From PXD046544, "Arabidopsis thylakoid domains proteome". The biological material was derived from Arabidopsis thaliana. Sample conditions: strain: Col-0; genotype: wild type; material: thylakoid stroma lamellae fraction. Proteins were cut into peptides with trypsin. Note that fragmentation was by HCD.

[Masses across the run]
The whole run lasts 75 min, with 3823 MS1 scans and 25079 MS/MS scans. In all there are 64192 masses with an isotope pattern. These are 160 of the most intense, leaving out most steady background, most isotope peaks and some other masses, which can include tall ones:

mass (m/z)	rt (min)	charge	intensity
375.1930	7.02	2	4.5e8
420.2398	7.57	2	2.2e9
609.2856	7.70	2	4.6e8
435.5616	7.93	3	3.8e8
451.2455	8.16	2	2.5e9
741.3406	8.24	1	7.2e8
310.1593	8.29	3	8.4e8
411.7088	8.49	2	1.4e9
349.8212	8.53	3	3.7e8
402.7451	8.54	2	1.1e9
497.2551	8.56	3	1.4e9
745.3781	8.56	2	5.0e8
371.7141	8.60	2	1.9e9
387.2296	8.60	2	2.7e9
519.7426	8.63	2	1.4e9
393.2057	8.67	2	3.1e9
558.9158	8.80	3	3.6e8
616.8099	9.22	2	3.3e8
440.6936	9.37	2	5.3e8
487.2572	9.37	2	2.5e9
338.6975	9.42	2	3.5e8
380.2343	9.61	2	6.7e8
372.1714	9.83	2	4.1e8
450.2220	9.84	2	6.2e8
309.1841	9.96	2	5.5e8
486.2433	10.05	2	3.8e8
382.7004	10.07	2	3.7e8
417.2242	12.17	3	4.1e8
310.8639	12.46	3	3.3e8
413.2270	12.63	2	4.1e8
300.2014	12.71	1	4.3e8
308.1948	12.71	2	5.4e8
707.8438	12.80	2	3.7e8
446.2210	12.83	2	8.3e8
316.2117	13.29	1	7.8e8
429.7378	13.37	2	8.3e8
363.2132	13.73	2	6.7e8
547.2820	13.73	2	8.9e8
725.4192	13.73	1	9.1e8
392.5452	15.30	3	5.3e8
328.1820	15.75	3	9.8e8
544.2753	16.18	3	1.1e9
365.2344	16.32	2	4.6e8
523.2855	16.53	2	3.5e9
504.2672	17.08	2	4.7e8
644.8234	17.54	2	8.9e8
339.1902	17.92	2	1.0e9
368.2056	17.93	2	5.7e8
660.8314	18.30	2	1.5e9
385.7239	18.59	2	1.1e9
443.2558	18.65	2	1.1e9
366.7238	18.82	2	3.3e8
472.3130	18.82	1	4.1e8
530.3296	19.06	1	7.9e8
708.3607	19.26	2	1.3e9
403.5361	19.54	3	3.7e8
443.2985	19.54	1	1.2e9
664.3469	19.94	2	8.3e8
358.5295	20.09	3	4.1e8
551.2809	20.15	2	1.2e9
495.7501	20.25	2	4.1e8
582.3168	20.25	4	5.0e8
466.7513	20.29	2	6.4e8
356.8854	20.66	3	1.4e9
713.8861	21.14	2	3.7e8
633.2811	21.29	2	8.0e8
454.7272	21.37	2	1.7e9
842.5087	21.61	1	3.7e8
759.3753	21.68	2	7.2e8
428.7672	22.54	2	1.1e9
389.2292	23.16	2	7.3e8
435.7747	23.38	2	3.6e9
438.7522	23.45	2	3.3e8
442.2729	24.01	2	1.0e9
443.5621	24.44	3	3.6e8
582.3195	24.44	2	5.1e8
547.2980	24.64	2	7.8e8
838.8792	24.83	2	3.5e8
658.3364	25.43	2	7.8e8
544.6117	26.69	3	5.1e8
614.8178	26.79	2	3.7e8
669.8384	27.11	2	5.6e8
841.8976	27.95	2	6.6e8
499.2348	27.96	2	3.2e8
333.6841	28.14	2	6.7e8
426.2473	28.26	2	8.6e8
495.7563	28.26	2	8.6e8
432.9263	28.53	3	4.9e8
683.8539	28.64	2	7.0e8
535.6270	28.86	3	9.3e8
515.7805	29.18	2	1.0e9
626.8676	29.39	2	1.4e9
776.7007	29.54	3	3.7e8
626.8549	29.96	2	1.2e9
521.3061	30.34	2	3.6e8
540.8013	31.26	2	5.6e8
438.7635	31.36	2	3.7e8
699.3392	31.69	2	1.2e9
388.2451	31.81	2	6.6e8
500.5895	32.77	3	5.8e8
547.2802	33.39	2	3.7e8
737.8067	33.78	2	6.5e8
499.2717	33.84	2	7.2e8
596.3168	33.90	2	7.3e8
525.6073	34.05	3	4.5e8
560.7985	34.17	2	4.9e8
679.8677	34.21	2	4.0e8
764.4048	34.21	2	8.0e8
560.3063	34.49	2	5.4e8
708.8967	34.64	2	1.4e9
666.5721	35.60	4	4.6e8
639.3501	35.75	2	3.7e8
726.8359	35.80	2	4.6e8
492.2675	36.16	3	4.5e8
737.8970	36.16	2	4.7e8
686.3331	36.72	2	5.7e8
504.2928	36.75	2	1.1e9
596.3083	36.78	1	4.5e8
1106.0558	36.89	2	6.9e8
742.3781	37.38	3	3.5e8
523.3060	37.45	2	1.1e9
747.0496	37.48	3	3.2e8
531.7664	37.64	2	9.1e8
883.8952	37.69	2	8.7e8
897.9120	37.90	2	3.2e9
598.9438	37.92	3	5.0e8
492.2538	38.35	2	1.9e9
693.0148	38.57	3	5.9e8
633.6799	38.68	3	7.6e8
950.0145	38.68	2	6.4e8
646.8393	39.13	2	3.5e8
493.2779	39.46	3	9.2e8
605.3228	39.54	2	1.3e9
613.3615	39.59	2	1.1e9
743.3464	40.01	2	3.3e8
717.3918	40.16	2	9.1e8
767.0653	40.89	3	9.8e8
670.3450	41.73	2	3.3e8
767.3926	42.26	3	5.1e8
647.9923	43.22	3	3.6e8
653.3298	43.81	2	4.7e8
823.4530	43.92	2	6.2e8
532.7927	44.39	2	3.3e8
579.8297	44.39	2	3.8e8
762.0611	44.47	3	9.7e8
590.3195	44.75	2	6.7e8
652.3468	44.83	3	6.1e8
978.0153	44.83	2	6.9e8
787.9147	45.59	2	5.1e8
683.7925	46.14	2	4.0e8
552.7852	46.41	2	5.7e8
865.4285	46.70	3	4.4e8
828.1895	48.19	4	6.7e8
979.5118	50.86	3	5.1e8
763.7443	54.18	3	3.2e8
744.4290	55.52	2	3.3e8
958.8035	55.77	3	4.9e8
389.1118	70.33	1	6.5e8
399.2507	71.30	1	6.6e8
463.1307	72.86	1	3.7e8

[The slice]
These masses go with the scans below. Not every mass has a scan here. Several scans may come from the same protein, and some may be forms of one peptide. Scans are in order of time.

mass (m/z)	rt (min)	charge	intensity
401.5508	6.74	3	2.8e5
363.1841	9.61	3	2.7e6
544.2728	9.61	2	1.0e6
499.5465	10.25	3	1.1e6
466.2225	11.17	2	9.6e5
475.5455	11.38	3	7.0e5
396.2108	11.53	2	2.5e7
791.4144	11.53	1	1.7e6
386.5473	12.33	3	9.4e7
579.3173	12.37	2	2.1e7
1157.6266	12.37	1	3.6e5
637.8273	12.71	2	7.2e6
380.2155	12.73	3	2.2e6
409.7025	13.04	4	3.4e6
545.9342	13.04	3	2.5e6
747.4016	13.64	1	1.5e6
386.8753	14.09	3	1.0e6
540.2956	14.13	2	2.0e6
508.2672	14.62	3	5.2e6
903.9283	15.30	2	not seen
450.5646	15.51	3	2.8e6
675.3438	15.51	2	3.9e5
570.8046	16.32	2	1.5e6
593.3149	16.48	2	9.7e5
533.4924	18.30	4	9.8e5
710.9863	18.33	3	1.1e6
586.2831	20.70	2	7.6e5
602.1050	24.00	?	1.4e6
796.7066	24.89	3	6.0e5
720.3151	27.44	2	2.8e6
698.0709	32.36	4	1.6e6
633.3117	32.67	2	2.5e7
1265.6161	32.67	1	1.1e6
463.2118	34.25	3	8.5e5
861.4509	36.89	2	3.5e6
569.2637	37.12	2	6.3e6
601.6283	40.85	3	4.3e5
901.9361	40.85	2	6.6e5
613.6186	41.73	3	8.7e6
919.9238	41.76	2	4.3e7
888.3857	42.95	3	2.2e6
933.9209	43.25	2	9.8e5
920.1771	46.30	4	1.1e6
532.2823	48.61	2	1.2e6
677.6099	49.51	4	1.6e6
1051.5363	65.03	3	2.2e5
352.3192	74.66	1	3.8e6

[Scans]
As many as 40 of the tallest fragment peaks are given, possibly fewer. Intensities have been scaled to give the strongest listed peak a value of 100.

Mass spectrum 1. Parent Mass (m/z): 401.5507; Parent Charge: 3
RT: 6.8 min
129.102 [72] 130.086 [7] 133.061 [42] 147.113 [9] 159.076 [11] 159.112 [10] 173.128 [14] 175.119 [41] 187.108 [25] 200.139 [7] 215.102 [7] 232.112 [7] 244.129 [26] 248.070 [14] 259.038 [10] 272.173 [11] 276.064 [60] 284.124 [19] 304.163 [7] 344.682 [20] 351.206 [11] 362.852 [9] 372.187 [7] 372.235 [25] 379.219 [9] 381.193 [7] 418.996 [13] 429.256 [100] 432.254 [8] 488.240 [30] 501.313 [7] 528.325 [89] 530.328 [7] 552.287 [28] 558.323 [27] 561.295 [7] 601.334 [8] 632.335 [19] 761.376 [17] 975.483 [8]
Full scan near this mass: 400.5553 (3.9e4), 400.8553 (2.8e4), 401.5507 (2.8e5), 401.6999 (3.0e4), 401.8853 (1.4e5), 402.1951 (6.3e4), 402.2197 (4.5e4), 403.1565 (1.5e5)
ID: VKDVEAEKER (prob. 0.99)
Fragment annotation: y1 at 175.12, y8++ at 488.24, y9++ at 552.29, y5 at 632.34, y6 at 761.38, y3 at 432.25, y8 at 975.48, y4 at 561.30, y6++ at 381.19, y6-H2O++ at 372.19, y2 at 304.16

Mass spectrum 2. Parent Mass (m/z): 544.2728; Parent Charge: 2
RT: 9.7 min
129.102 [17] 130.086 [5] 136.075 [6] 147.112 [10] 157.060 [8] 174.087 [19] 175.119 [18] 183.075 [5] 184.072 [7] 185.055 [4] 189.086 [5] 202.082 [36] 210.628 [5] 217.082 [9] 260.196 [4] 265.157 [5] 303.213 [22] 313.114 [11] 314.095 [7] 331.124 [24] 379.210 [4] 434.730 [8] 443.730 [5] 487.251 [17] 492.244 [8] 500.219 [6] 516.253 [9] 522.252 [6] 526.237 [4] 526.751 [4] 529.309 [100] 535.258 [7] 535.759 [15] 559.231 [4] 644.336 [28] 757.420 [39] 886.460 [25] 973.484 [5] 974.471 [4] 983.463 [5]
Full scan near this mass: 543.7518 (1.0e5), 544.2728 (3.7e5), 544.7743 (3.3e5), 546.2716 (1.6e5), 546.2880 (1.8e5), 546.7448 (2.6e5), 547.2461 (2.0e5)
ID: NSELDPEKR (prob. 0.99)
Fragment annotation: y4 at 529.31, y6 at 757.42, b2 at 202.08, y5 at 644.34, y7 at 886.46, b3 at 331.12, y2 at 303.21, a2 at 174.09, y1 at 175.12, y8++ at 487.25, parent-NH3++ at 535.76, b3-H2O at 313.11, internal-SE at 217.08, y7-H2O++ at 434.73, b2-H2O at 184.07, b3-NH3 at 314.10, y4++ at 265.16, y7++ at 443.73, internal-SE-CO at 189.09, y8 at 973.48, y6++ at 379.21, b5 at 559.23, b2-NH3 at 185.06

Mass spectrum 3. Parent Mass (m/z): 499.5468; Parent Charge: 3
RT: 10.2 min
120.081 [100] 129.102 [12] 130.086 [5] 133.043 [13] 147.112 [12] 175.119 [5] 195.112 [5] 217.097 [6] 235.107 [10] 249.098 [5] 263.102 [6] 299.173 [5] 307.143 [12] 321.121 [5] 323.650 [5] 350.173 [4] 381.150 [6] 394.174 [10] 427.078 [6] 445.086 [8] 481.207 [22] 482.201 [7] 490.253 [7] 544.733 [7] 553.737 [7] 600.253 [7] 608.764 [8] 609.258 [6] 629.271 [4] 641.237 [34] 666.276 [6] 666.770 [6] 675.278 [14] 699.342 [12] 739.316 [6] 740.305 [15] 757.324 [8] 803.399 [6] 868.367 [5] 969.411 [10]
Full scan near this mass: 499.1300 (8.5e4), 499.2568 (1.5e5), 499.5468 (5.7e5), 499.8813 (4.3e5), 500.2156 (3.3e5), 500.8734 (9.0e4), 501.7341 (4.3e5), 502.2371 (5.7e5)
ID: FDQHTQVC(cam)SSC(cam)K (prob. 0.99)
Fragment annotation: imm F at 120.08, y5 at 641.24, y4 at 481.21, y6 at 740.31, y11++ at 675.28, imm C(cam) at 133.04, y1 at 147.11, y1-H2O at 129.10, y2 at 307.14, y8 at 969.41, y3 at 394.17, a2 at 235.11, y10-H2O++ at 608.76, b6 at 757.32, y9++ at 553.74, y9-H2O++ at 544.73, internal-DQHT at 482.20, b2 at 263.10, y11-H2O++ at 666.28, y10-NH3++ at 609.26, b6-H2O at 739.32, internal-DQH at 381.15, y7 at 868.37, y5++ at 321.12, y1-NH3 at 130.09, b5 at 629.27

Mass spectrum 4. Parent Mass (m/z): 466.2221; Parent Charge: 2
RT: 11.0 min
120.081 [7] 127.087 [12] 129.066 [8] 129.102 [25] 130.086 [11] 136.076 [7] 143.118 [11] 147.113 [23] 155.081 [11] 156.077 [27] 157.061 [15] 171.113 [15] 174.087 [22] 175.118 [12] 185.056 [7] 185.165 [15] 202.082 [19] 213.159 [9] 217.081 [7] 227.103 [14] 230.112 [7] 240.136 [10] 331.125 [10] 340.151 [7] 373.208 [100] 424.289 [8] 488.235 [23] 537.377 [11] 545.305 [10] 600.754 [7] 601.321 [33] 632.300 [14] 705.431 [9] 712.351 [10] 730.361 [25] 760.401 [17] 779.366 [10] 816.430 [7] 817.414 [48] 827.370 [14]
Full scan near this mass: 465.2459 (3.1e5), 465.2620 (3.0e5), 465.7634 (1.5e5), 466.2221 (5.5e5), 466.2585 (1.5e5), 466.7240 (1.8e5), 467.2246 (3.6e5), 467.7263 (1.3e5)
Against scan 2, the neutral mass is about 156.10 Da lighter. Shared peaks include that scan's b2 and b3. Shifted by that mass: scan 2's y2 to 147.11 (y1 here), y4 to 373.21 (y3 here), y5 to 488.24 (y4 here), y6 to 601.32 (y5 here), y7 to 730.36 (y6 here).
ID: NSELDPEK (prob. 0.99)
Fragment annotation: y3 at 373.21, y5 at 601.32, y6 at 730.36, y1-H2O at 129.10, y4 at 488.24, y1 at 147.11, a2 at 174.09, b2 at 202.08, internal-PE at 227.10, y1-NH3 at 130.09, y6-H2O at 712.35, b3 at 331.13, b2-NH3 at 185.06, internal-SE at 217.08

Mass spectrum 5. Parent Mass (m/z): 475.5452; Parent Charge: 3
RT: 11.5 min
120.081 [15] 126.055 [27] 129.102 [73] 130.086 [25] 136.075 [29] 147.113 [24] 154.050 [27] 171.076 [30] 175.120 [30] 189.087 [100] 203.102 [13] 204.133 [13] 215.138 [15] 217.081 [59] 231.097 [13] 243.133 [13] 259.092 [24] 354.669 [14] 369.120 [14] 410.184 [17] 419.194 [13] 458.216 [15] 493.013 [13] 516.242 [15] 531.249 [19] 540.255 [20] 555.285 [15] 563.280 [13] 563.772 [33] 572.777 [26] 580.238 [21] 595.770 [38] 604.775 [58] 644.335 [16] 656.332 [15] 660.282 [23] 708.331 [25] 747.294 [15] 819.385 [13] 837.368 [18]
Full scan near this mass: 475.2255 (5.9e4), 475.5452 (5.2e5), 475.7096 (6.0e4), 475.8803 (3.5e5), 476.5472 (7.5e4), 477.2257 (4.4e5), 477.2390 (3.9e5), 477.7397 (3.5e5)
ID: SEEELEKEM(ox)ER (prob. 0.99)
Fragment annotation: a2 at 189.09, b2 at 217.08, y9++ at 604.78, y9-H2O++ at 595.77, y1 at 175.12, y9-CH4SO++ at 572.78, y5 at 708.33, internal-EE at 259.09, y10-H2O++ at 660.28, y4 at 580.24, y8++ at 540.26, y8-H2O++ at 531.25, y6 at 837.37, y6-H2O++ at 410.18, y5-CH4SO at 644.34, y4-CH4SO at 516.24, internal-EL-CO at 215.14, y5++ at 354.67, internal-EL at 243.13, y6++ at 419.19, internal-EE-CO at 231.10

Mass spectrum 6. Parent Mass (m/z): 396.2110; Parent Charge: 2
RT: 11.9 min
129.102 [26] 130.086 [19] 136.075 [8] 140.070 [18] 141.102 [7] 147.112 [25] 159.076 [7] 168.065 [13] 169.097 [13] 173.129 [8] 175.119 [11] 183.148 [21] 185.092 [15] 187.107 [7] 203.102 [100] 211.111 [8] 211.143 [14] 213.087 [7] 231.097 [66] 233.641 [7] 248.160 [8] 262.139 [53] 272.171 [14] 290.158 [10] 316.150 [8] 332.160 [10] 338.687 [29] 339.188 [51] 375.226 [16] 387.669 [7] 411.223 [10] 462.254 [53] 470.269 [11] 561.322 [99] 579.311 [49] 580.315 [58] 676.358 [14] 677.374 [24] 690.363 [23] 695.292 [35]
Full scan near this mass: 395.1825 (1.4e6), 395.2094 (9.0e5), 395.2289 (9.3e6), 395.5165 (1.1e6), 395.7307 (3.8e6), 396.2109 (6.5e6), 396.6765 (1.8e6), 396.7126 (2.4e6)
ID: TEVSIDK (prob. 0.99)
Fragment annotation: a2 at 203.10, y5 at 561.32, b2 at 231.10, y2 at 262.14, y4 at 462.25, y1-H2O at 129.10, y1 at 147.11, y6 at 690.36, y1-NH3 at 130.09, y3 at 375.23, internal-VS-H2O at 169.10, internal-EVS at 316.15, b2-H2O at 213.09, internal-VS at 187.11

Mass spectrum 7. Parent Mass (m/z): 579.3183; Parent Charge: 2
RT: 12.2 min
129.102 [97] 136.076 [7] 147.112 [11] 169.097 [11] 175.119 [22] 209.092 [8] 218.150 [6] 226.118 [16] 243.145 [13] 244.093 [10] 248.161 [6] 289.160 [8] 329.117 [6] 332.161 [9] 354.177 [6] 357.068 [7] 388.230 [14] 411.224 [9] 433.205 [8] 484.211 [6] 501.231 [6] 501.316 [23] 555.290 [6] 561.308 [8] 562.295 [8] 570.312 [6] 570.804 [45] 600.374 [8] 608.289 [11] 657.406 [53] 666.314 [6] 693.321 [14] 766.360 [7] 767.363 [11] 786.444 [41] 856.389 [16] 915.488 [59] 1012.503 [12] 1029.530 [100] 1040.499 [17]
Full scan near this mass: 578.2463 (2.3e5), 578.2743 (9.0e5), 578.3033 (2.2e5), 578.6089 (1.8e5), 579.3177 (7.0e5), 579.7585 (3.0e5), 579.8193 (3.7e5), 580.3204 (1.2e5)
ID: KNEEGVIVNR (prob. 0.99)
Fragment annotation: y9 at 1029.53, y8 at 915.49, y6 at 657.41, parent-NH3++ at 570.80, y7 at 786.44, y4 at 501.32, y1 at 175.12, b2-NH3 at 226.12, y3 at 388.23, b2 at 243.15, y9-NH3 at 1012.50, internal-NE at 244.09, y5 at 600.37, y2 at 289.16, b3-H2O at 354.18, b4 at 501.23, parent-H2O++ at 570.31

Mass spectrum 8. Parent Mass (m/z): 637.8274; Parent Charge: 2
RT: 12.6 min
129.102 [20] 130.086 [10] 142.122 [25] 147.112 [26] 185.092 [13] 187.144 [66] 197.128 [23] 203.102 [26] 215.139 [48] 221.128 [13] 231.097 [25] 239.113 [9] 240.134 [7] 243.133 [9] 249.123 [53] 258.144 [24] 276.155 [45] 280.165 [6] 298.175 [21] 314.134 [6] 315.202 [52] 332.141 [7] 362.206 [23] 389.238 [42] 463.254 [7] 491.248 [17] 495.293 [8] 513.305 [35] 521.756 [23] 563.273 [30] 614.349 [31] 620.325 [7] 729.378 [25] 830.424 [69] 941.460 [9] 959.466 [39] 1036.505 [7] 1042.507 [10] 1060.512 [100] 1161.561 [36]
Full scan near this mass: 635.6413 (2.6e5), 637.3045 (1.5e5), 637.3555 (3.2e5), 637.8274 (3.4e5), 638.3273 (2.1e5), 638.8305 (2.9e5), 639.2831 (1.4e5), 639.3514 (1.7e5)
ID: ITTETDTPTPAK (prob. 0.99)
Fragment annotation: y10 at 1060.51, y8 at 830.42, a2 at 187.14, y3 at 315.20, b2 at 215.14, y9 at 959.47, y11 at 1161.56, y5 at 513.31, y6 at 614.35, internal-TT at 203.10, y1 at 147.11, y7 at 729.38, internal-TE at 231.10, b2-H2O at 197.13, y10-H2O++ at 521.76, b3-H2O at 298.18, y1-H2O at 129.10, internal-TT-H2O at 185.09, y10-H2O at 1042.51, y1-NH3 at 130.09, y9-H2O at 941.46, y5-H2O at 495.29, internal-DTP at 314.13

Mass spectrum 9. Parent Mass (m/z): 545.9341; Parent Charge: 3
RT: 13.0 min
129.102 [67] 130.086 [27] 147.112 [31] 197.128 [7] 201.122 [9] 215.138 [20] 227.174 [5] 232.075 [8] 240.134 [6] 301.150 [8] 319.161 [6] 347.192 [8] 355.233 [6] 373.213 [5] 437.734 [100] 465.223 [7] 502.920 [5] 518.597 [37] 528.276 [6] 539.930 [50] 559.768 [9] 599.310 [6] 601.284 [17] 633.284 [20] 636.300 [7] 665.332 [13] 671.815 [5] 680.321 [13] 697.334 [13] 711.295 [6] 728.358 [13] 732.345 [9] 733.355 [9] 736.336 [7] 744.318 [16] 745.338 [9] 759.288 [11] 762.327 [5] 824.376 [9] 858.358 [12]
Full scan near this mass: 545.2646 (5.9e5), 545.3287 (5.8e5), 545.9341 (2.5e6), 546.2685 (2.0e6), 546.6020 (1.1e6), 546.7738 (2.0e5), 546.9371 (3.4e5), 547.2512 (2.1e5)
ID: ELKM(ox)EDERIEAEK (prob. 0.99)
Fragment annotation: y7++ at 437.73, y1-H2O at 129.10, parent-H2O+++ at 539.93, y1 at 147.11, y1-NH3 at 130.09, a2 at 215.14, y10++ at 633.28, y10-CH4SO++ at 601.28, b6-H2O at 744.32, y11++ at 697.33, y11-CH4SO++ at 665.33, b12++ at 745.34, y9++ at 559.77, y3 at 347.19, y11+++ at 465.22, b10-H2O++ at 636.30, b12-H2O++ at 736.34, internal-ERIE at 528.28, y6++ at 373.21, b11-H2O++ at 671.82, y12+++ at 502.92, b6 at 762.33

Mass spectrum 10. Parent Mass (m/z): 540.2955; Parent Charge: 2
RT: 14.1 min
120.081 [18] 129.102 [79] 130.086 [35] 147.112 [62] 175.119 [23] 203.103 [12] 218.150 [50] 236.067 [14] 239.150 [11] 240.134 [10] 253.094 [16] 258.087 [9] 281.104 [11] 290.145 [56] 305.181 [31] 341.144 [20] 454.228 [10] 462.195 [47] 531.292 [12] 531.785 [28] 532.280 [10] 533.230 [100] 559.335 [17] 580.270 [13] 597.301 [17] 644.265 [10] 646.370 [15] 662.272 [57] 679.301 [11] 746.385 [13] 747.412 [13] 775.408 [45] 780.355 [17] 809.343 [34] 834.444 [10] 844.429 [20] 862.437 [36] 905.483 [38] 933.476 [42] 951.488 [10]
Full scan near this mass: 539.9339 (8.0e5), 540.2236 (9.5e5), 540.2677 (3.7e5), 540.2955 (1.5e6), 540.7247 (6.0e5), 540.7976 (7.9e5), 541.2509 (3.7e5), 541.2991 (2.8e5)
ID: RLFAASESAK (prob. 0.99)
Fragment annotation: y1-H2O at 129.10, y1 at 147.11, y2 at 218.15, b7 at 775.41, b9 at 933.48, a9 at 905.48, b8 at 862.44, y1-NH3 at 130.09, y3 at 305.18, parent-NH3++ at 531.79, b8-H2O at 844.43, imm F at 120.08, b5 at 559.34, b6 at 646.37, a7 at 747.41, parent-H2O++ at 531.29, a8 at 834.44

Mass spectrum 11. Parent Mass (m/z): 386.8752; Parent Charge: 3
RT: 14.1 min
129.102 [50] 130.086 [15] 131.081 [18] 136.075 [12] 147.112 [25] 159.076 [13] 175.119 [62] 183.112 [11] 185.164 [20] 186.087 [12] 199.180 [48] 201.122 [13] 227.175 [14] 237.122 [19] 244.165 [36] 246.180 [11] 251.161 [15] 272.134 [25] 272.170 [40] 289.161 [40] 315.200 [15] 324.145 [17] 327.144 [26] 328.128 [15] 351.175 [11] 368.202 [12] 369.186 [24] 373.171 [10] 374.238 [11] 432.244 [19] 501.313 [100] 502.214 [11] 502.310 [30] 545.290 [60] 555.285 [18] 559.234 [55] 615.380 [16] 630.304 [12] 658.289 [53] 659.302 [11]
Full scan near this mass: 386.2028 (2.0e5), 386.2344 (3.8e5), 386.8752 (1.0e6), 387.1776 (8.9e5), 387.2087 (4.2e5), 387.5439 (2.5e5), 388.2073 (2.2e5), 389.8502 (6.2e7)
Against scan 7, the neutral mass is about 0.98 Da heavier. The peaks in common include scan 7's y1, y2 and y4. Shifted by that mass: that scan's b4 to 502.21.
ID: KN(deam)EEGVIVNR (prob. 0.98)
Fragment annotation: y4 at 501.31, y1 at 175.12, b5 at 559.23, y2 at 289.16, y2-NH3 at 272.13, y4++ at 251.16, b4 at 502.21, b3 at 373.17

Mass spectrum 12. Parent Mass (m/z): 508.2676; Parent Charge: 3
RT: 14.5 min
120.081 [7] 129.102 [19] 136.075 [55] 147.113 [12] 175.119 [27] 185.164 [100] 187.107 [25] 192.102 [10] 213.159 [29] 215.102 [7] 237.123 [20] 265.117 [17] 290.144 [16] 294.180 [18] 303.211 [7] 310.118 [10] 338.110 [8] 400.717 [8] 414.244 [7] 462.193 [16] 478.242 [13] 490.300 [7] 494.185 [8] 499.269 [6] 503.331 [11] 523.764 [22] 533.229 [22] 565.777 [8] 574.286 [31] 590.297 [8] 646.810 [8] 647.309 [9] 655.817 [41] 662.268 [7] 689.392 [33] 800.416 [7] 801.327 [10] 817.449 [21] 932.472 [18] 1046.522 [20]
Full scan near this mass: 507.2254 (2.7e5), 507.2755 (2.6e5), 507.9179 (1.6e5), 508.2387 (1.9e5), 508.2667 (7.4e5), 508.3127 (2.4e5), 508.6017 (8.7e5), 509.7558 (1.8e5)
ID: LVYTNDQGETVKGV (prob. 0.75)
Fragment annotation: a2 at 185.16, imm Y at 136.08, y12++ at 655.82, y7 at 689.39, y11++ at 574.29, b2 at 213.16, y10++ at 523.76, y8 at 817.45, y10 at 1046.52, y9 at 932.47, y5 at 503.33, y12-NH3++ at 647.31, y8-NH3++ at 400.72, y12-H2O++ at 646.81, y11-NH3++ at 565.78, y8-NH3 at 800.42

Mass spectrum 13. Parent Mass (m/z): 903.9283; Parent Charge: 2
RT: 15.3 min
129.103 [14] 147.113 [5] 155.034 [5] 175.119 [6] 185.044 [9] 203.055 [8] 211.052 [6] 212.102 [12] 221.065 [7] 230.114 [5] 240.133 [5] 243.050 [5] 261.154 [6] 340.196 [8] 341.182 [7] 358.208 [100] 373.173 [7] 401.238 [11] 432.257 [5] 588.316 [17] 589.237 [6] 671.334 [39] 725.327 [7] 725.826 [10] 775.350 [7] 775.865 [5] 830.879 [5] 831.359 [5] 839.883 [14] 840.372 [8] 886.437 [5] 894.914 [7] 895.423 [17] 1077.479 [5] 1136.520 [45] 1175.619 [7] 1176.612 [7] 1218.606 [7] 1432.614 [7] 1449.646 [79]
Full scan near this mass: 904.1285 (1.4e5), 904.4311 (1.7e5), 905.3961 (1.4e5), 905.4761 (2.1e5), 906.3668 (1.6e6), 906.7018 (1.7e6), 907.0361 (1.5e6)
ID: KEDTDIYRDPTDPNK (prob. 0.99)
Fragment annotation: y3 at 358.21, b12 at 1449.65, b9 at 1136.52, y6 at 671.33, parent-NH3++ at 895.42, y1-H2O at 129.10, y14++ at 839.88, internal-PN at 212.10, b12++ 13C at 725.83, y3-H2O at 340.20, parent-H2O++ at 894.91, b3 at 373.17, b12++ at 725.33, y10 at 1218.61, y3-NH3 at 341.18, b12-NH3 at 1432.61, y13++ at 775.35, b5 at 589.24, y2 at 261.15, b2-H2O at 240.13, y14-NH3++ at 831.36, y1 at 147.11, b14++ at 830.88

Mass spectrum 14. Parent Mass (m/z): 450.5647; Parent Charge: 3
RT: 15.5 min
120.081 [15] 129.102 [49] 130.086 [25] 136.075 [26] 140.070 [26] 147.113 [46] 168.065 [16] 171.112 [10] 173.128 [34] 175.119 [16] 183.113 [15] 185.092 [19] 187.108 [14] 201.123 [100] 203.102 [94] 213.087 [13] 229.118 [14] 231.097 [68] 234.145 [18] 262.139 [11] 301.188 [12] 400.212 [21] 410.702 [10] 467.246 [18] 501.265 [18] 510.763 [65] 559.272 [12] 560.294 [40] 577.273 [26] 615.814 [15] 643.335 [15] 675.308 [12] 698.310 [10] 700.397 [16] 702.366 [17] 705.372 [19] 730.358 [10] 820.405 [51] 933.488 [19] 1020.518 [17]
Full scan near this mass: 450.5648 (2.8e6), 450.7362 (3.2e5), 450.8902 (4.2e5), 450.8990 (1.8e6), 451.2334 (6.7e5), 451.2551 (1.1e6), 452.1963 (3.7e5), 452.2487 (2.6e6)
Compared with scan 6, this peptide measures about 558.26 Da heavier. Recurring here: that scan's b2, y1 and y2. Shifted by that mass: that scan's y3 to 933.49 (y8 here), y4 to 1020.52 (y9 here).
ID: TEVSIDKSEVDK (prob. 0.99)
Fragment annotation: internal-SI at 201.12, a2 at 203.10, b2 at 231.10, y9++ at 510.76, y7 at 820.41, y1-H2O at 129.10, y1 at 147.11, y10++ at 560.29, internal-SI-CO at 173.13, y5 at 577.27, y1-NH3 at 130.09, y6 at 705.37, y8 at 933.49, y8++ at 467.25, y9 at 1020.52, internal-SI-H2O at 183.11, y11-H2O++ at 615.81, internal-VS at 187.11, internal-EV at 229.12, b2-H2O at 213.09, y5-H2O at 559.27, y2 at 262.14, y7++ at 410.70

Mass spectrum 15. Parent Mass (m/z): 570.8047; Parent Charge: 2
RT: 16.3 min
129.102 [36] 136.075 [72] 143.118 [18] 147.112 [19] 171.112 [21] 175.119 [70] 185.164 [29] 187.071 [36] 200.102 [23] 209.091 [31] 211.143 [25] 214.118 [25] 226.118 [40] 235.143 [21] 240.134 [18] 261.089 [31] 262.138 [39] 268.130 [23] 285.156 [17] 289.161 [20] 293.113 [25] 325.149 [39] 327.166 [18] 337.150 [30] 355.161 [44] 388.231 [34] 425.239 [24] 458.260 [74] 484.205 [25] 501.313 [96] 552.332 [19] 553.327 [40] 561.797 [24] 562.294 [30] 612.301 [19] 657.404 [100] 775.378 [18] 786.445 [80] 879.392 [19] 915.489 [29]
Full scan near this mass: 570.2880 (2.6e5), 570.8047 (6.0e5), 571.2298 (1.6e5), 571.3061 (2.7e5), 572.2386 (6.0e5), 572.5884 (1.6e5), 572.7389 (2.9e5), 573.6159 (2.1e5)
Against scan 7, the neutral mass is about 17.03 Da lighter. The peaks in common include that scan's y1, y2, y3, y4, y6, y7 and y8. Shifted by that mass: that scan's b2 to 226.12, b4 to 484.21.
ID: KN(-nh3)EEGVIVNR (prob. 0.70)
Fragment annotation: y6 at 657.40, y4 at 501.31, y7 at 786.45, y1 at 175.12, b3 at 355.16, b2 at 226.12, internal-EG at 187.07, y3 at 388.23, b2-NH3 at 209.09, b3-H2O at 337.15, parent-NH3++ at 562.29, y8 at 915.49, internal-VN at 214.12, b4 at 484.21, parent-H2O++ at 561.80, y2 at 289.16, a3 at 327.17

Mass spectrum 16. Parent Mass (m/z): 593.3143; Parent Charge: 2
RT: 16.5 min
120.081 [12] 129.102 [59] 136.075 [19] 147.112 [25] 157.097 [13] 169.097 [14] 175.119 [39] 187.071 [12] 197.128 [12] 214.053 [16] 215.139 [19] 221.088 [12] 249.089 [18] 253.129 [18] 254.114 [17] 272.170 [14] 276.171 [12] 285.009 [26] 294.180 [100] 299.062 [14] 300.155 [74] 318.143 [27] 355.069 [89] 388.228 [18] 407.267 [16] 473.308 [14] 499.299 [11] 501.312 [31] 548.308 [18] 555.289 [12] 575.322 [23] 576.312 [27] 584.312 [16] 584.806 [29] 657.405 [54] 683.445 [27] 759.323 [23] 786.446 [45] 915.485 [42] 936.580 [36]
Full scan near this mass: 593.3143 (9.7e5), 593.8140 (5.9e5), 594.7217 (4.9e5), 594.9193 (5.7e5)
Compared with scan 7, the neutral mass is about 27.99 Da heavier. Shared peaks include scan 7's y1, y3, y4, y6, y7 and y8.
ID: (fo)-KNEEGVIVNR (prob. 0.75)
Fragment annotation: a1 at 129.10, y6 at 657.41, y7 at 786.45, y8 at 915.49, y1 at 175.12, y4 at 501.31, parent-NH3++ at 584.81, b2-H2O at 253.13, y3 at 388.23, b2-NH3 at 254.11, parent-H2O++ at 584.31, b1 at 157.10

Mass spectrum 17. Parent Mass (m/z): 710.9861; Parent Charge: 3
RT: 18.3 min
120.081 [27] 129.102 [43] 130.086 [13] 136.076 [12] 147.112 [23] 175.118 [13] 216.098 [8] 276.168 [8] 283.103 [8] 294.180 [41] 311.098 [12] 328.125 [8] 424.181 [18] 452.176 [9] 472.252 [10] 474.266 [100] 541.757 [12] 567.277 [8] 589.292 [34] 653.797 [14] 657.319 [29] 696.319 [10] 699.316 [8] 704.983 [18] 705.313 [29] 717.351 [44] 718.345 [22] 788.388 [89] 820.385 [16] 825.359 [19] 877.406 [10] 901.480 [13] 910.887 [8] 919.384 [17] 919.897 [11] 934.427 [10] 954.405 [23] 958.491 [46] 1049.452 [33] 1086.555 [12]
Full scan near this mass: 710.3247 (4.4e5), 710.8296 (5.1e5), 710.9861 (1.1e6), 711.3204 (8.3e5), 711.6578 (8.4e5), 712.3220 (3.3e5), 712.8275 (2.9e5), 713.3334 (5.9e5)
ID: RIEEEYGGDKEEEGSEFK (prob. 0.99)
Fragment annotation: y1-H2O at 129.10, y2 at 294.18, b9 at 1049.45, b5 at 657.32, parent-NH3+++ at 705.31, imm F at 120.08, y1 at 147.11, y8 at 954.41, y7 at 825.36, parent-H2O+++ at 704.98, b16++ at 919.38, b6 at 820.39, b11++ at 653.80, y1-NH3 at 130.09, y9++ at 541.76, imm Y at 136.08, y6 at 696.32, b7 at 877.41, b8 at 934.43, y5 at 567.28, y2-H2O at 276.17

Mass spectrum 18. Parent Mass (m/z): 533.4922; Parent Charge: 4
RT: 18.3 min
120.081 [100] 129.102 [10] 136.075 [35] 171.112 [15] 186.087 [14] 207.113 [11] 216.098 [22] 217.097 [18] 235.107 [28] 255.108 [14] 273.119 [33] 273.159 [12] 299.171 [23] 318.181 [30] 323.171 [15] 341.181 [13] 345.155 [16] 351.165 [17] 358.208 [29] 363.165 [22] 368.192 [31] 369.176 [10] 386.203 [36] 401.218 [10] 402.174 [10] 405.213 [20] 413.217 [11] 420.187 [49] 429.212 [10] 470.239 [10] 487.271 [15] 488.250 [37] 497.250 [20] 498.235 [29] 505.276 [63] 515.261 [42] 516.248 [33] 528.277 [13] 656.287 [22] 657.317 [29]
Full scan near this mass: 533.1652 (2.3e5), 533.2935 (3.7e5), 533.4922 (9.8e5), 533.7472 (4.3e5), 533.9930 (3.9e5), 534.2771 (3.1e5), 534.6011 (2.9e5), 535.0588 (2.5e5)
ID: RIEEEYGGDKEEEGSEFK (prob. 0.60)
Fragment annotation: imm F at 120.08, imm Y at 136.08, b5 at 657.32, y12++ at 656.29, y3-H2O at 405.21, b4 at 528.28, y1-H2O at 129.10, b6-NH3++ at 402.17

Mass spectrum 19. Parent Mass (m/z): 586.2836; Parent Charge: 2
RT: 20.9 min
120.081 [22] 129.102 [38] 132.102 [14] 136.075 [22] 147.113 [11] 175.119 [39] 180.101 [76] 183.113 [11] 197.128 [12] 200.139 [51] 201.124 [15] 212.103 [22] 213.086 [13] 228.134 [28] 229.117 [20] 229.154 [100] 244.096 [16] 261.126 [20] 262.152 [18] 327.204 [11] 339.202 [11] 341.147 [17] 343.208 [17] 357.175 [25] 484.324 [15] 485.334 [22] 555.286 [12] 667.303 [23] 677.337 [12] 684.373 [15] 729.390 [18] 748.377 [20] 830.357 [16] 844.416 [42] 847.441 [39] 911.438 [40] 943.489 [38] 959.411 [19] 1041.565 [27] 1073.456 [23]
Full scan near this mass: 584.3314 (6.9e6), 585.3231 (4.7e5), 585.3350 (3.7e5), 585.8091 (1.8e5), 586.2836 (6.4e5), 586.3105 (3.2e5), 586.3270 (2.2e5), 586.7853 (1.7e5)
ID: LM(ox)YAQLM(ox)NR (prob. 0.99)
Fragment annotation: y7 at 911.44, y1 at 175.12, y7-CH4SO at 847.44, imm Y at 136.08, y6 at 748.38, b2 at 261.13, y6-CH4SO at 684.37, b2-CH4SO at 197.13, y5 at 677.34

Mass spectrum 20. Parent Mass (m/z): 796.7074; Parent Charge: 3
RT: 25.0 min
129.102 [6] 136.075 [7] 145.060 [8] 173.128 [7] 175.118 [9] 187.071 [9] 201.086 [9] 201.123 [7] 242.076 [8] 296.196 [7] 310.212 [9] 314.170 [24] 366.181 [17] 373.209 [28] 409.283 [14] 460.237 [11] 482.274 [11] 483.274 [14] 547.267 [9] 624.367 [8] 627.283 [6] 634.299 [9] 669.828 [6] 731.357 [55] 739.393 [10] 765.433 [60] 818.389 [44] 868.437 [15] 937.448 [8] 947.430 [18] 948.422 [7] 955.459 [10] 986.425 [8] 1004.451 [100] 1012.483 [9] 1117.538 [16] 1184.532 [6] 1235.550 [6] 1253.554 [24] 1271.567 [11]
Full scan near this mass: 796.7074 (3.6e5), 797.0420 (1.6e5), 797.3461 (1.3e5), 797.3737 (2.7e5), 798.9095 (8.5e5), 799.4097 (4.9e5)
ID: IPVVSQDESGN(deam)GSLGESPSSSPEK (prob. 0.95)
Fragment annotation: y10 at 1004.45, y7 at 731.36, y8 at 818.39, y3 at 373.21, b13-H2O at 1253.55, y9 at 947.43, y7++ at 366.18, y11 at 1117.54, b8 at 868.44, b4 at 409.28, b13 at 1271.57, y4 at 460.24, b9 at 955.46, b7 at 739.39, internal-GE at 187.07, b3 at 310.21, y6 at 634.30, b10 at 1012.48, y5 at 547.27, y10-H2O at 986.43, b9-H2O at 937.45, internal-SG at 145.06, b6 at 624.37, internal-PVV at 296.20, internal-SL at 201.12, internal-SL-CO at 173.13, y1-H2O at 129.10, b12 at 1184.53

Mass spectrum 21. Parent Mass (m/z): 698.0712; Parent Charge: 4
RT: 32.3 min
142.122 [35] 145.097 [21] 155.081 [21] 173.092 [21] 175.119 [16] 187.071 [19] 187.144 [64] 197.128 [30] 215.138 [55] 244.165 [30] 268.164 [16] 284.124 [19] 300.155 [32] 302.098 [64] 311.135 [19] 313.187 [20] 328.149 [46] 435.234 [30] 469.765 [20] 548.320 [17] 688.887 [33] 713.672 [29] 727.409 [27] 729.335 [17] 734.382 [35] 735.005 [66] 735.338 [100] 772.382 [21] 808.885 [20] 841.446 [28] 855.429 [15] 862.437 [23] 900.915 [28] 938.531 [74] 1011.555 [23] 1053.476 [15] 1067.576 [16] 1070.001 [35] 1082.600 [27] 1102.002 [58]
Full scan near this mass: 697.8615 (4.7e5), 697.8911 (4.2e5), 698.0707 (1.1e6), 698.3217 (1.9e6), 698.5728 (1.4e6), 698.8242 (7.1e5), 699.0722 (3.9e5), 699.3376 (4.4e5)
ID: ITADDAPGETW(ox)HM(ox)VFSHQGEIPYR (prob. 0.20); else ITADDAP(ox)GETWHM(ox)VFSHQGEIPYR (prob. 0.10)
Fragment annotation (best match): y18+++ 13C at 735.34, y18+++ at 735.01, a2 at 187.14, internal-ADD at 302.10, y18++ at 1102.00, b2 at 215.14, y18-CH4SO++ at 1070.00, y6 at 734.38, internal-GEI at 300.16, y3 at 435.23, b2-H2O at 197.13, y14-H2O++ at 900.92, y7 at 862.44, y13++ at 808.89, internal-DAP at 284.12, y4 at 548.32, b3-H2O at 268.16, y1 at 175.12, y17++ at 1053.48

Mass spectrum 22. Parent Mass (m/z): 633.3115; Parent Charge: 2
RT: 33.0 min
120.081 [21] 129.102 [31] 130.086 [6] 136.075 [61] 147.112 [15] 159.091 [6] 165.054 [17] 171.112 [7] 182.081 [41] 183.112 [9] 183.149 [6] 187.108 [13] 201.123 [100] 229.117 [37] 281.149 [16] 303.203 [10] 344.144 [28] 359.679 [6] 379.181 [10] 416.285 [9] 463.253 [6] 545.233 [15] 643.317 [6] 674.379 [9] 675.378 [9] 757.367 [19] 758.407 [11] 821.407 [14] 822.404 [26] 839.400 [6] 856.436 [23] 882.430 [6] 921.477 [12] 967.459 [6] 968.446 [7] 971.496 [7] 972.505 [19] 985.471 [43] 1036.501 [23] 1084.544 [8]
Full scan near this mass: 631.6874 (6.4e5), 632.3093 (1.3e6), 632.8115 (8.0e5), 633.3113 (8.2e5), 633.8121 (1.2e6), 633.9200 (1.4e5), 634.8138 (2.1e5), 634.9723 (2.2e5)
ID: KAEQWNVEVY (prob. 0.99)
Fragment annotation: imm Y at 136.08, b8 at 985.47, y1 at 182.08, b7 at 856.44, b6 at 757.37, y2 at 281.15, b6++ at 379.18, b2-NH3 at 183.11, b9 at 1084.54, b8-NH3 at 968.45, b7-NH3 at 839.40, b5 at 643.32, imm W at 159.09, b8-H2O at 967.46

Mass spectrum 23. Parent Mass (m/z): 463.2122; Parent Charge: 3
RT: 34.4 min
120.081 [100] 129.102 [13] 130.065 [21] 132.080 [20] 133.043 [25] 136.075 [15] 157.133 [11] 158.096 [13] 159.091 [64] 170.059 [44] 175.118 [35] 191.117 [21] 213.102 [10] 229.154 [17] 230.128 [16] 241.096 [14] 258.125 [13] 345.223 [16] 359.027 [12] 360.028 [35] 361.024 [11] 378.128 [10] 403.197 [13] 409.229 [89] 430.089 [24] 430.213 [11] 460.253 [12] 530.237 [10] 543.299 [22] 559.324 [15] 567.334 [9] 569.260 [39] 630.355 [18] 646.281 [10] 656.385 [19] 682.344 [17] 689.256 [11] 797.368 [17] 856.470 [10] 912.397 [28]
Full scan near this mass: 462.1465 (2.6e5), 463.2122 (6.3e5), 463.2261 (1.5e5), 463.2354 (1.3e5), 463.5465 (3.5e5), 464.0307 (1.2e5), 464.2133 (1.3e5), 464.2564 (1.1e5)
ID: WAAFDDLC(cam)PHR (prob. 0.99)
Fragment annotation: imm F at 120.08, y3 at 409.23, imm W at 159.09, y4 at 569.26, y1 at 175.12, y7 at 912.40, imm C(cam) at 133.04, y5 at 682.34, y6 at 797.37, a2 at 230.13, b2 at 258.13, internal-FDD at 378.13, y8++ at 530.24
Apparently also in the isolation window: M(ox)ISPSNIAVDIGR, charge 3, m/z 463.58; its peaks: y3 at 345.22, y4 at 460.25, y6 at 630.36, b6 at 646.28

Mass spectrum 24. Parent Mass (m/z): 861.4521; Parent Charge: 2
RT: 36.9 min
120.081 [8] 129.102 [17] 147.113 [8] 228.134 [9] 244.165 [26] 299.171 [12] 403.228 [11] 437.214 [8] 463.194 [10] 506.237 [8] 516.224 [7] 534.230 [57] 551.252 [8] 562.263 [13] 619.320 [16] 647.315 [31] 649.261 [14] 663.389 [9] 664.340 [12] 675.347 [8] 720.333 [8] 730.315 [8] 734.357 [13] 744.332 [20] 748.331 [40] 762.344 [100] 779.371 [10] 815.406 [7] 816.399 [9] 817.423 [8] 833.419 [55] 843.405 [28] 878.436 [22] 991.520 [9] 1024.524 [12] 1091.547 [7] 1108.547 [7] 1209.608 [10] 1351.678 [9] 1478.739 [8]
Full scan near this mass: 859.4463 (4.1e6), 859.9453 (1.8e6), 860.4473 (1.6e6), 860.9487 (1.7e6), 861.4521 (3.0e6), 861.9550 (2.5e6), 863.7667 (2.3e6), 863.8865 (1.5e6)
ID: KLEAAGQGPFFGFQPK (prob. 0.90)
Fragment annotation: y2 at 244.17, y1-H2O at 129.10, y9 at 1024.52, y11 at 1209.61, y13 at 1351.68, y1 at 147.11, imm F at 120.08, b14 at 1478.74

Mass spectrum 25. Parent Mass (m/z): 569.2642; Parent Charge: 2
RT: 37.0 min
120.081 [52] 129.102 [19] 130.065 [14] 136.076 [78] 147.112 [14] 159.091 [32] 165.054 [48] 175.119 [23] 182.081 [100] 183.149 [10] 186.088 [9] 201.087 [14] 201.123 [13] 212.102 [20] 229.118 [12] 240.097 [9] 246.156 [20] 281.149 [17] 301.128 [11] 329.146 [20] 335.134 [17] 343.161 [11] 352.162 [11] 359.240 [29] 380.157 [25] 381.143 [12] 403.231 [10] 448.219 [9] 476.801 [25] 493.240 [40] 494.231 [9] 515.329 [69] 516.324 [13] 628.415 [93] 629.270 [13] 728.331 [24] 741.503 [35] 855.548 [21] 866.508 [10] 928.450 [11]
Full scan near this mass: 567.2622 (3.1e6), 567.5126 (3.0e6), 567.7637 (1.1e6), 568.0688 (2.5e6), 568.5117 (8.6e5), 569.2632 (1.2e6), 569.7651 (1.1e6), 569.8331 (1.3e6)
Against scan 22, this peptide measures about 128.09 Da lighter. The peaks in common include scan 22's y1 and y2. Shifted by that mass: that scan's b6 to 629.27 (b5 here), b7 to 728.33 (b6 here).
ID: AEQWNVEVY (prob. 0.99)
Fragment annotation: y1 at 182.08, imm Y at 136.08, imm W at 159.09, b6 at 728.33, b3 at 329.15, y2 at 281.15, b2 at 201.09, b5 at 629.27, internal-NVE at 343.16

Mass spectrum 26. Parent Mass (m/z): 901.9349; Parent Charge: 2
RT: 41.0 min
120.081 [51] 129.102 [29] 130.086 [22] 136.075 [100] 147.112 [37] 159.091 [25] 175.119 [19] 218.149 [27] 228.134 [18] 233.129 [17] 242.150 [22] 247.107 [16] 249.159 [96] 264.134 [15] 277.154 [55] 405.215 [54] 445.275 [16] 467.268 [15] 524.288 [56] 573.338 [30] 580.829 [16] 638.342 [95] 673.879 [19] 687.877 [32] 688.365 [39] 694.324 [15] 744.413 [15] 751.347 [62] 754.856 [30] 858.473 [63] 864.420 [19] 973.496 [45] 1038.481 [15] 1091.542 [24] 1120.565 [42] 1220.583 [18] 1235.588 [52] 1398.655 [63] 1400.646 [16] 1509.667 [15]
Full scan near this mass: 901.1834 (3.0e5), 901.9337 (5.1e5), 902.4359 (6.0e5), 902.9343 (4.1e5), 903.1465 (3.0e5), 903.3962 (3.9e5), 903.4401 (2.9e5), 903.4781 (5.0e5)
ID: YLQYDFDGLDQNLAK (prob. 0.99)
Fragment annotation: imm Y at 136.08, a2 at 249.16, y8 at 858.47, y12 at 1398.66, b2 at 277.15, b3 at 405.22, y11 at 1235.59, imm F at 120.08, y9 at 973.50, y10 at 1120.57, y6 at 688.37, y1 at 147.11, y5 at 573.34, y13-H2O++ at 754.86, y1-H2O at 129.10, y2 at 218.15, internal-LQ at 242.15, y1-NH3 at 130.09, internal-NL at 228.13, y4 at 445.28, y13-NH3 at 1509.67

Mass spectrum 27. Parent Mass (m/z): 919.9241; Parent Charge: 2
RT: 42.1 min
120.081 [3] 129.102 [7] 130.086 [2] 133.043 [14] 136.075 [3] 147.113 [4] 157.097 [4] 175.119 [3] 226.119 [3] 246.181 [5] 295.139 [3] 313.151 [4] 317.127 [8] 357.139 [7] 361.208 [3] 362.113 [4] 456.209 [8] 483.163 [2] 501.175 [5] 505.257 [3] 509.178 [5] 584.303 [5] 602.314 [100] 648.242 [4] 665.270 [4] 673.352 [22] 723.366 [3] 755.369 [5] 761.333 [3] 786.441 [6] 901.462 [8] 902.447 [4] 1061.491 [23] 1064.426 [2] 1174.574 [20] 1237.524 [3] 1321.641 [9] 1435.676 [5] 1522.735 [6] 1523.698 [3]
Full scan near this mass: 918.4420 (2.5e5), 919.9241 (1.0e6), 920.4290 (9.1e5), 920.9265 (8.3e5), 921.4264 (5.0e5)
ID: GVC(cam)SNFLC(cam)DLAPGSDVK (prob. 0.99)
Fragment annotation: y6 at 602.31, y10 at 1061.49, y7 at 673.35, y11 at 1174.57, imm C(cam) at 133.04, y12 at 1321.64, b3 at 317.13, y9 at 901.46, internal-PGSDV at 456.21, internal-PGSD at 357.14, a2 at 129.10, y8 at 786.44, y2 at 246.18, internal-C(cam)SNF at 509.18, b5-NH3 at 501.18, y6-H2O at 584.30, y13 at 1435.68, b6-NH3 at 648.24, internal-C(cam)SN at 362.11, b6 at 665.27, y1 at 147.11, internal-APGS at 313.15, b2 at 157.10, y3 at 361.21, b7-NH3 at 761.33, y5 at 505.26, internal-APG at 226.12, imm F at 120.08, b11 at 1237.52, y1-NH3 at 130.09

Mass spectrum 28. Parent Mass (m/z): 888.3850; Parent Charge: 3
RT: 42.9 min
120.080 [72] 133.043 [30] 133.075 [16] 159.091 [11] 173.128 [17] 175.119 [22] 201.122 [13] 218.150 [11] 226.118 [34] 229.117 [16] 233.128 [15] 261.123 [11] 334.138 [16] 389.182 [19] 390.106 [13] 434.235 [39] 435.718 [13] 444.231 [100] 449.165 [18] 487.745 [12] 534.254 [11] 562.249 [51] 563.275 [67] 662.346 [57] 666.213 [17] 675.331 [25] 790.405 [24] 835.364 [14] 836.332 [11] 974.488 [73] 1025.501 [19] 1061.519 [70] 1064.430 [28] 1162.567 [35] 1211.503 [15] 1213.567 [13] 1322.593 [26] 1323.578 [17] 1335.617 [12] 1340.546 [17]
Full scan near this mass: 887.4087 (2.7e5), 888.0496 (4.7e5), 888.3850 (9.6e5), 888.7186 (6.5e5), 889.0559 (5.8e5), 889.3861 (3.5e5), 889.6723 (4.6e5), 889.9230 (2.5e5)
ID: IDFGELC(cam)NDFEC(cam)TSSPQVESTAR selected as M+1 (prob. 0.99)
Fragment annotation: y8++ at 444.23, y9 at 974.49, imm F at 120.08, y10 at 1061.52, y5 at 563.28, y6 at 662.35, b5 at 562.25, y4 at 434.24, y11 at 1162.57, internal-PQ at 226.12, imm C(cam) at 133.04, b9 at 1064.43, y12 at 1322.59, b6 at 675.33, y7 at 790.41, y1 at 175.12, internal-DFGE at 449.17, b11 at 1340.55, internal-FGE at 334.14, b2 at 229.12, b10 at 1211.50, b7 at 835.36, a2 at 201.12, y8-NH3++ at 435.72, internal-C(cam)ND at 390.11, y9++ at 487.75, a5 at 534.25

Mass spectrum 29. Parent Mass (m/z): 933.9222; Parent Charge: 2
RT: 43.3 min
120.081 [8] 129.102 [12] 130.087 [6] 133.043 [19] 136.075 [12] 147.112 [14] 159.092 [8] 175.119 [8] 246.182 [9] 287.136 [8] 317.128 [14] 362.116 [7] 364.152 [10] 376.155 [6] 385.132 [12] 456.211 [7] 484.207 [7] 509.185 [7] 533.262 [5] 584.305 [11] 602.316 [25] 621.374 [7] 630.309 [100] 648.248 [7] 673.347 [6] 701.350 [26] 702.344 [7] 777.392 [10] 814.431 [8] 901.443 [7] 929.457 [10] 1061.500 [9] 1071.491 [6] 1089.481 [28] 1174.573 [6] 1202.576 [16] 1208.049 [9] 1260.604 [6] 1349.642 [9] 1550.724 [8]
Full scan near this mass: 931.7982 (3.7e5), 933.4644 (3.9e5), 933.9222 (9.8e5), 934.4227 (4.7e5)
Against scan 27, this peptide measures about 28.00 Da heavier. Shared peaks include that scan's b3, y1 and y2. Moved by the same mass: scan 27's y5 to 533.26, y6 to 630.31, y7 to 701.35, y8 to 814.43, y9 to 929.46.
ID: GVC(cam)SNFLC(cam)DLAPGS(fo)DVK (prob. 0.85)
Fragment annotation: y6 at 630.31, y10 at 1089.48, y7 at 701.35, imm C(cam) at 133.04, y11 at 1202.58, y1 at 147.11, b3 at 317.13, a2 at 129.10, y9 at 929.46, y12 at 1349.64, y2 at 246.18, y8 at 814.43, imm F at 120.08, y14 at 1550.72, internal-C(cam)SNF at 509.19, internal-PGS(fo)DV at 484.21, internal-C(cam)SN at 362.12, b6-NH3 at 648.25, y10-H2O at 1071.49, y1-NH3 at 130.09, y5 at 533.26

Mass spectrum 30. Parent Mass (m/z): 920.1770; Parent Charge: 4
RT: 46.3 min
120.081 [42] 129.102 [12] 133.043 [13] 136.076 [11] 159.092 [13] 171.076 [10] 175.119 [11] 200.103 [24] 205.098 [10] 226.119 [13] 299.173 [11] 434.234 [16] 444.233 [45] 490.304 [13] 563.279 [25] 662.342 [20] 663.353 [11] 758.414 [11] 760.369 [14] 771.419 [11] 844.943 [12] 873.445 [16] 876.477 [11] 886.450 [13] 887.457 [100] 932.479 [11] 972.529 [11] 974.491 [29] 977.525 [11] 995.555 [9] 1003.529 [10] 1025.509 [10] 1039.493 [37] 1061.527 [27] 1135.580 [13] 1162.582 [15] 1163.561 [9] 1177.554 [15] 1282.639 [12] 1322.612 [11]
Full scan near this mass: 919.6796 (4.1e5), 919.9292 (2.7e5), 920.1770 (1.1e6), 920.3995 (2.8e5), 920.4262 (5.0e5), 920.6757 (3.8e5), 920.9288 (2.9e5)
ID: SEVDKLVDKIDFGELC(cam)NDFEC(cam)TSSPQVESTAR selected as M+2 (prob. 0.90)
Fragment annotation: y8 at 887.46, y8++ at 444.23, imm F at 120.08, b18++ at 1039.49, y9 at 974.49, y10 at 1061.53, y5 at 563.28, y6 at 662.34, y4 at 434.23, b20++ at 1177.55, y11 at 1162.58, imm C(cam) at 133.04, internal-PQ at 226.12, b8 at 886.45, b15++ at 844.94, y1 at 175.12, b7 at 771.42, y12 at 1322.61, internal-FG at 205.10

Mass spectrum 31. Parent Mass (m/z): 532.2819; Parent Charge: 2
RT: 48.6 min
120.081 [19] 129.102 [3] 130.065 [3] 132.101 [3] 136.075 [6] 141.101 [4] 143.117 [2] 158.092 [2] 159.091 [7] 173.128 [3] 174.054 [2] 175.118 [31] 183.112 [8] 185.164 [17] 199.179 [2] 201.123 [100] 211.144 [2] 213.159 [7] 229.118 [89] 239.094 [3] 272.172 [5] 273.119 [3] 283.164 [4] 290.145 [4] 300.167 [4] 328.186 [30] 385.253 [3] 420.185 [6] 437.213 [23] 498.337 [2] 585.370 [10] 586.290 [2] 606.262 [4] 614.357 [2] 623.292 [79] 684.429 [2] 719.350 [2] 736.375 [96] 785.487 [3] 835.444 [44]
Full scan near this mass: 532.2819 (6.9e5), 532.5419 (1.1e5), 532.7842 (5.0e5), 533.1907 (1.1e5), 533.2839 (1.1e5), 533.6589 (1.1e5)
ID: DLVLWFDR (prob. 0.99)
Fragment annotation: a2 at 201.12, y5 at 736.38, b2 at 229.12, y4 at 623.29, y6 at 835.44, y1 at 175.12, b3 at 328.19, y3 at 437.21, imm F at 120.08, internal-LV-CO at 185.16, internal-LV at 213.16, imm W at 159.09, y3-NH3 at 420.19, internal-LW-CO at 272.17, internal-LW at 300.17, y4-NH3 at 606.26, y2 at 290.15, y2-NH3 at 273.12, y5-NH3 at 719.35, y1-NH3 at 158.09

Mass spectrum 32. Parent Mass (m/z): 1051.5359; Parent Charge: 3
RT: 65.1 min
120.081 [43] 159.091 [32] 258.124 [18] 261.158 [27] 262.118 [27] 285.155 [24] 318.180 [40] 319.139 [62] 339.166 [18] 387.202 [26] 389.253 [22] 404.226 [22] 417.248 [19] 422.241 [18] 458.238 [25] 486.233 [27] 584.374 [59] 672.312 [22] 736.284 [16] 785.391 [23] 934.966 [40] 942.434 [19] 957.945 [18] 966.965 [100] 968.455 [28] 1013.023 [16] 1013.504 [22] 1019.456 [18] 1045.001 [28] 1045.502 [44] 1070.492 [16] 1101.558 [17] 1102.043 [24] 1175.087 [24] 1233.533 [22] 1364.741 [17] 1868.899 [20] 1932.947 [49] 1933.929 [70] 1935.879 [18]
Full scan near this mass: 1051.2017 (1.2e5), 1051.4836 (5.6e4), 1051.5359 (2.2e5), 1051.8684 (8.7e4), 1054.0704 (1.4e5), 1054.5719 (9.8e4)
ID: FNGLAWLFLGVPTTSSLLYQEEFDKM(ox)K selected as M+2 (prob. 0.90)
Fragment annotation: y16++ at 966.97, b3 at 319.14, y16 at 1932.95, y18++ 13C at 1045.50, imm F at 120.08, y16-CH4SO++ at 934.97, internal-FLG at 318.18, imm W at 159.09, y18++ at 1045.00, b5-NH3 at 486.23, internal-LF at 261.16, b2 at 262.12, internal-NGL at 285.16, y20++ at 1175.09, b7-NH3 at 785.39, y9 at 1233.53, b6-NH3 at 672.31, internal-FLGV at 417.25, y7 at 942.43, internal-AW at 258.12, y16-H2O++ at 957.95, y3 at 422.24, y19++ at 1101.56, y8 at 1070.49

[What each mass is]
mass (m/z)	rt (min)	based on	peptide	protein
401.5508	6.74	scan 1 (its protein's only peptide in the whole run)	VKDVEAEKER	Patatin (A0A178W4A0) (rests on one peptide)
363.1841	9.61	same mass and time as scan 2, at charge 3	NSELDPEKR	LHCB4.3
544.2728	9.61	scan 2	NSELDPEKR	LHCB4.3
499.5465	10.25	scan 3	FDQHTQVC(cam)SSC(cam)K	Large ribosomal subunit protein bL9c (A0A7G2EQ94)
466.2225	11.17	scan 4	NSELDPEK	LHCB4.3
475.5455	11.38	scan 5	SEEELEKEM(ox)ER	AATP1
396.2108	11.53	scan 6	TEVSIDK	Transmembrane protein, putative (DUF2358) (Q8L604)
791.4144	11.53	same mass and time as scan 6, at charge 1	TEVSIDK	Transmembrane protein, putative (DUF2358) (Q8L604)
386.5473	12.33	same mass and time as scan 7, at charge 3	KNEEGVIVNR	LFNR2
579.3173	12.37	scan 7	KNEEGVIVNR	LFNR2
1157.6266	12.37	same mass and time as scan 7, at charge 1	KNEEGVIVNR	LFNR2
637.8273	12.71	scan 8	ITTETDTPTPAK	LFNR2
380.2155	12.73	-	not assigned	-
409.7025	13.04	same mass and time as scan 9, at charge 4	ELKM(ox)EDERIEAEK	Large ribosomal subunit protein bL9c (A0A7G2EQ94)
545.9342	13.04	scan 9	ELKM(ox)EDERIEAEK	Large ribosomal subunit protein bL9c (A0A7G2EQ94)
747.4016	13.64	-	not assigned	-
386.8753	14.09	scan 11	KN(deam)EEGVIVNR	LFNR2
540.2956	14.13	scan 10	RLFAASESAK	Transmembrane protein, putative (DUF2358) (Q8L604)
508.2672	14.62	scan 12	LVYTNDQGETVKGV (uncertain)	LFNR2, if the peptide is right
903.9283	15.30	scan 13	KEDTDIYRDPTDPNK	Transmembrane protein, putative (DUF2358) (Q8L604)
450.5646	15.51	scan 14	TEVSIDKSEVDK	Transmembrane protein, putative (DUF2358) (Q8L604)
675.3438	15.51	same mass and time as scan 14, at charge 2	TEVSIDKSEVDK	Transmembrane protein, putative (DUF2358) (Q8L604)
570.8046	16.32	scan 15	KN(-nh3)EEGVIVNR (uncertain)	LFNR2, if the peptide is right
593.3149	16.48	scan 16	(fo)-KNEEGVIVNR (uncertain)	LFNR2, if the peptide is right
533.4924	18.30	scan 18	RIEEEYGGDKEEEGSEFK (uncertain)	Large ribosomal subunit protein bL9c (A0A7G2EQ94), if the peptide is right
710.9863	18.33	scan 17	RIEEEYGGDKEEEGSEFK	Large ribosomal subunit protein bL9c (A0A7G2EQ94)
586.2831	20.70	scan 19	LM(ox)YAQLM(ox)NR	CJD1
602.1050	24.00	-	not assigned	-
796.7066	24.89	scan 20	IPVVSQDESGN(deam)GSLGESPSSSPEK	AATP1
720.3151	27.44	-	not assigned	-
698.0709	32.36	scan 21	ITADDAPGETW(ox)HM(ox)VFSHQGEIPYR (only a guess)	LFNR2, if the peptide is right
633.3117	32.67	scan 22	KAEQWNVEVY	LFNR2
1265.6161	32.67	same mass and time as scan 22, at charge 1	KAEQWNVEVY	LFNR2
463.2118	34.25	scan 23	WAAFDDLC(cam)PHR	Large ribosomal subunit protein bL9c (A0A7G2EQ94)
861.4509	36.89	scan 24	KLEAAGQGPFFGFQPK	OHP2
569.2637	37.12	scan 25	AEQWNVEVY	LFNR2
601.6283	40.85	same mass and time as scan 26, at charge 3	YLQYDFDGLDQNLAK	LHCB4.3
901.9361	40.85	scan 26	YLQYDFDGLDQNLAK	LHCB4.3
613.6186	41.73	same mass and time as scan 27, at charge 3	GVC(cam)SNFLC(cam)DLAPGSDVK	LFNR2
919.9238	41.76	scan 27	GVC(cam)SNFLC(cam)DLAPGSDVK	LFNR2
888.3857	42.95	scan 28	IDFGELC(cam)NDFEC(cam)TSSPQVESTAR selected as M+1	Transmembrane protein, putative (DUF2358) (Q8L604)
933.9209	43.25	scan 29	GVC(cam)SNFLC(cam)DLAPGS(fo)DVK	LFNR2
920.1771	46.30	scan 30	SEVDKLVDKIDFGELC(cam)NDFEC(cam)TSSPQVESTAR selected as M+2	Transmembrane protein, putative (DUF2358) (Q8L604)
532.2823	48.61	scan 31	DLVLWFDR	Large ribosomal subunit protein bL9c (A0A7G2EQ94)
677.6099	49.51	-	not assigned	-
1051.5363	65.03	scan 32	FNGLAWLFLGVPTTSSLLYQEEFDKM(ox)K selected as M+2	LFNR2
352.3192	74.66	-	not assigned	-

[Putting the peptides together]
- Scans 2, 4 and 26: 3 peptides of Chlorophyll a-b binding protein CP29.3, chloroplastic (LHCB4.3, Q9S7W1). These scans cover residues 90-104 and 208-216 of its 276 residues.
- Scans 3, 9, 17, 23 and 31: 5 peptides of Large ribosomal subunit protein bL9c (AT9943_LOCUS12757, A0A7G2EQ94). These scans cover residues 373-390, 418-425, 430-440, 765-776 and 919-931 of its 1021 residues. Scan 18 may belong here too.
- Scans 5 and 20: 2 peptides of ADP,ATP carrier protein 1, chloroplastic (AATP1, Q39002). These scans cover residues 579-589 and 595-618 of its 624 residues.
- Scans 6, 10, 13, 14, 28 and 30: 6 peptides of Transmembrane protein, putative (DUF2358) (At1g65230, Q8L604). These scans cover residues 46-84, 213-222 and 239-253 of its 286 residues.
- Scans 7, 8, 11, 22, 25, 27, 29 and 32: 6 peptides of Ferredoxin--NADP reductase, leaf isozyme 2, chloroplastic (LFNR2, Q8W493). These scans cover residues 58-69, 77-86, 185-201, 249-275 and 360-369 of its 369 residues. Scans 12, 15, 16 and 21 may belong here too.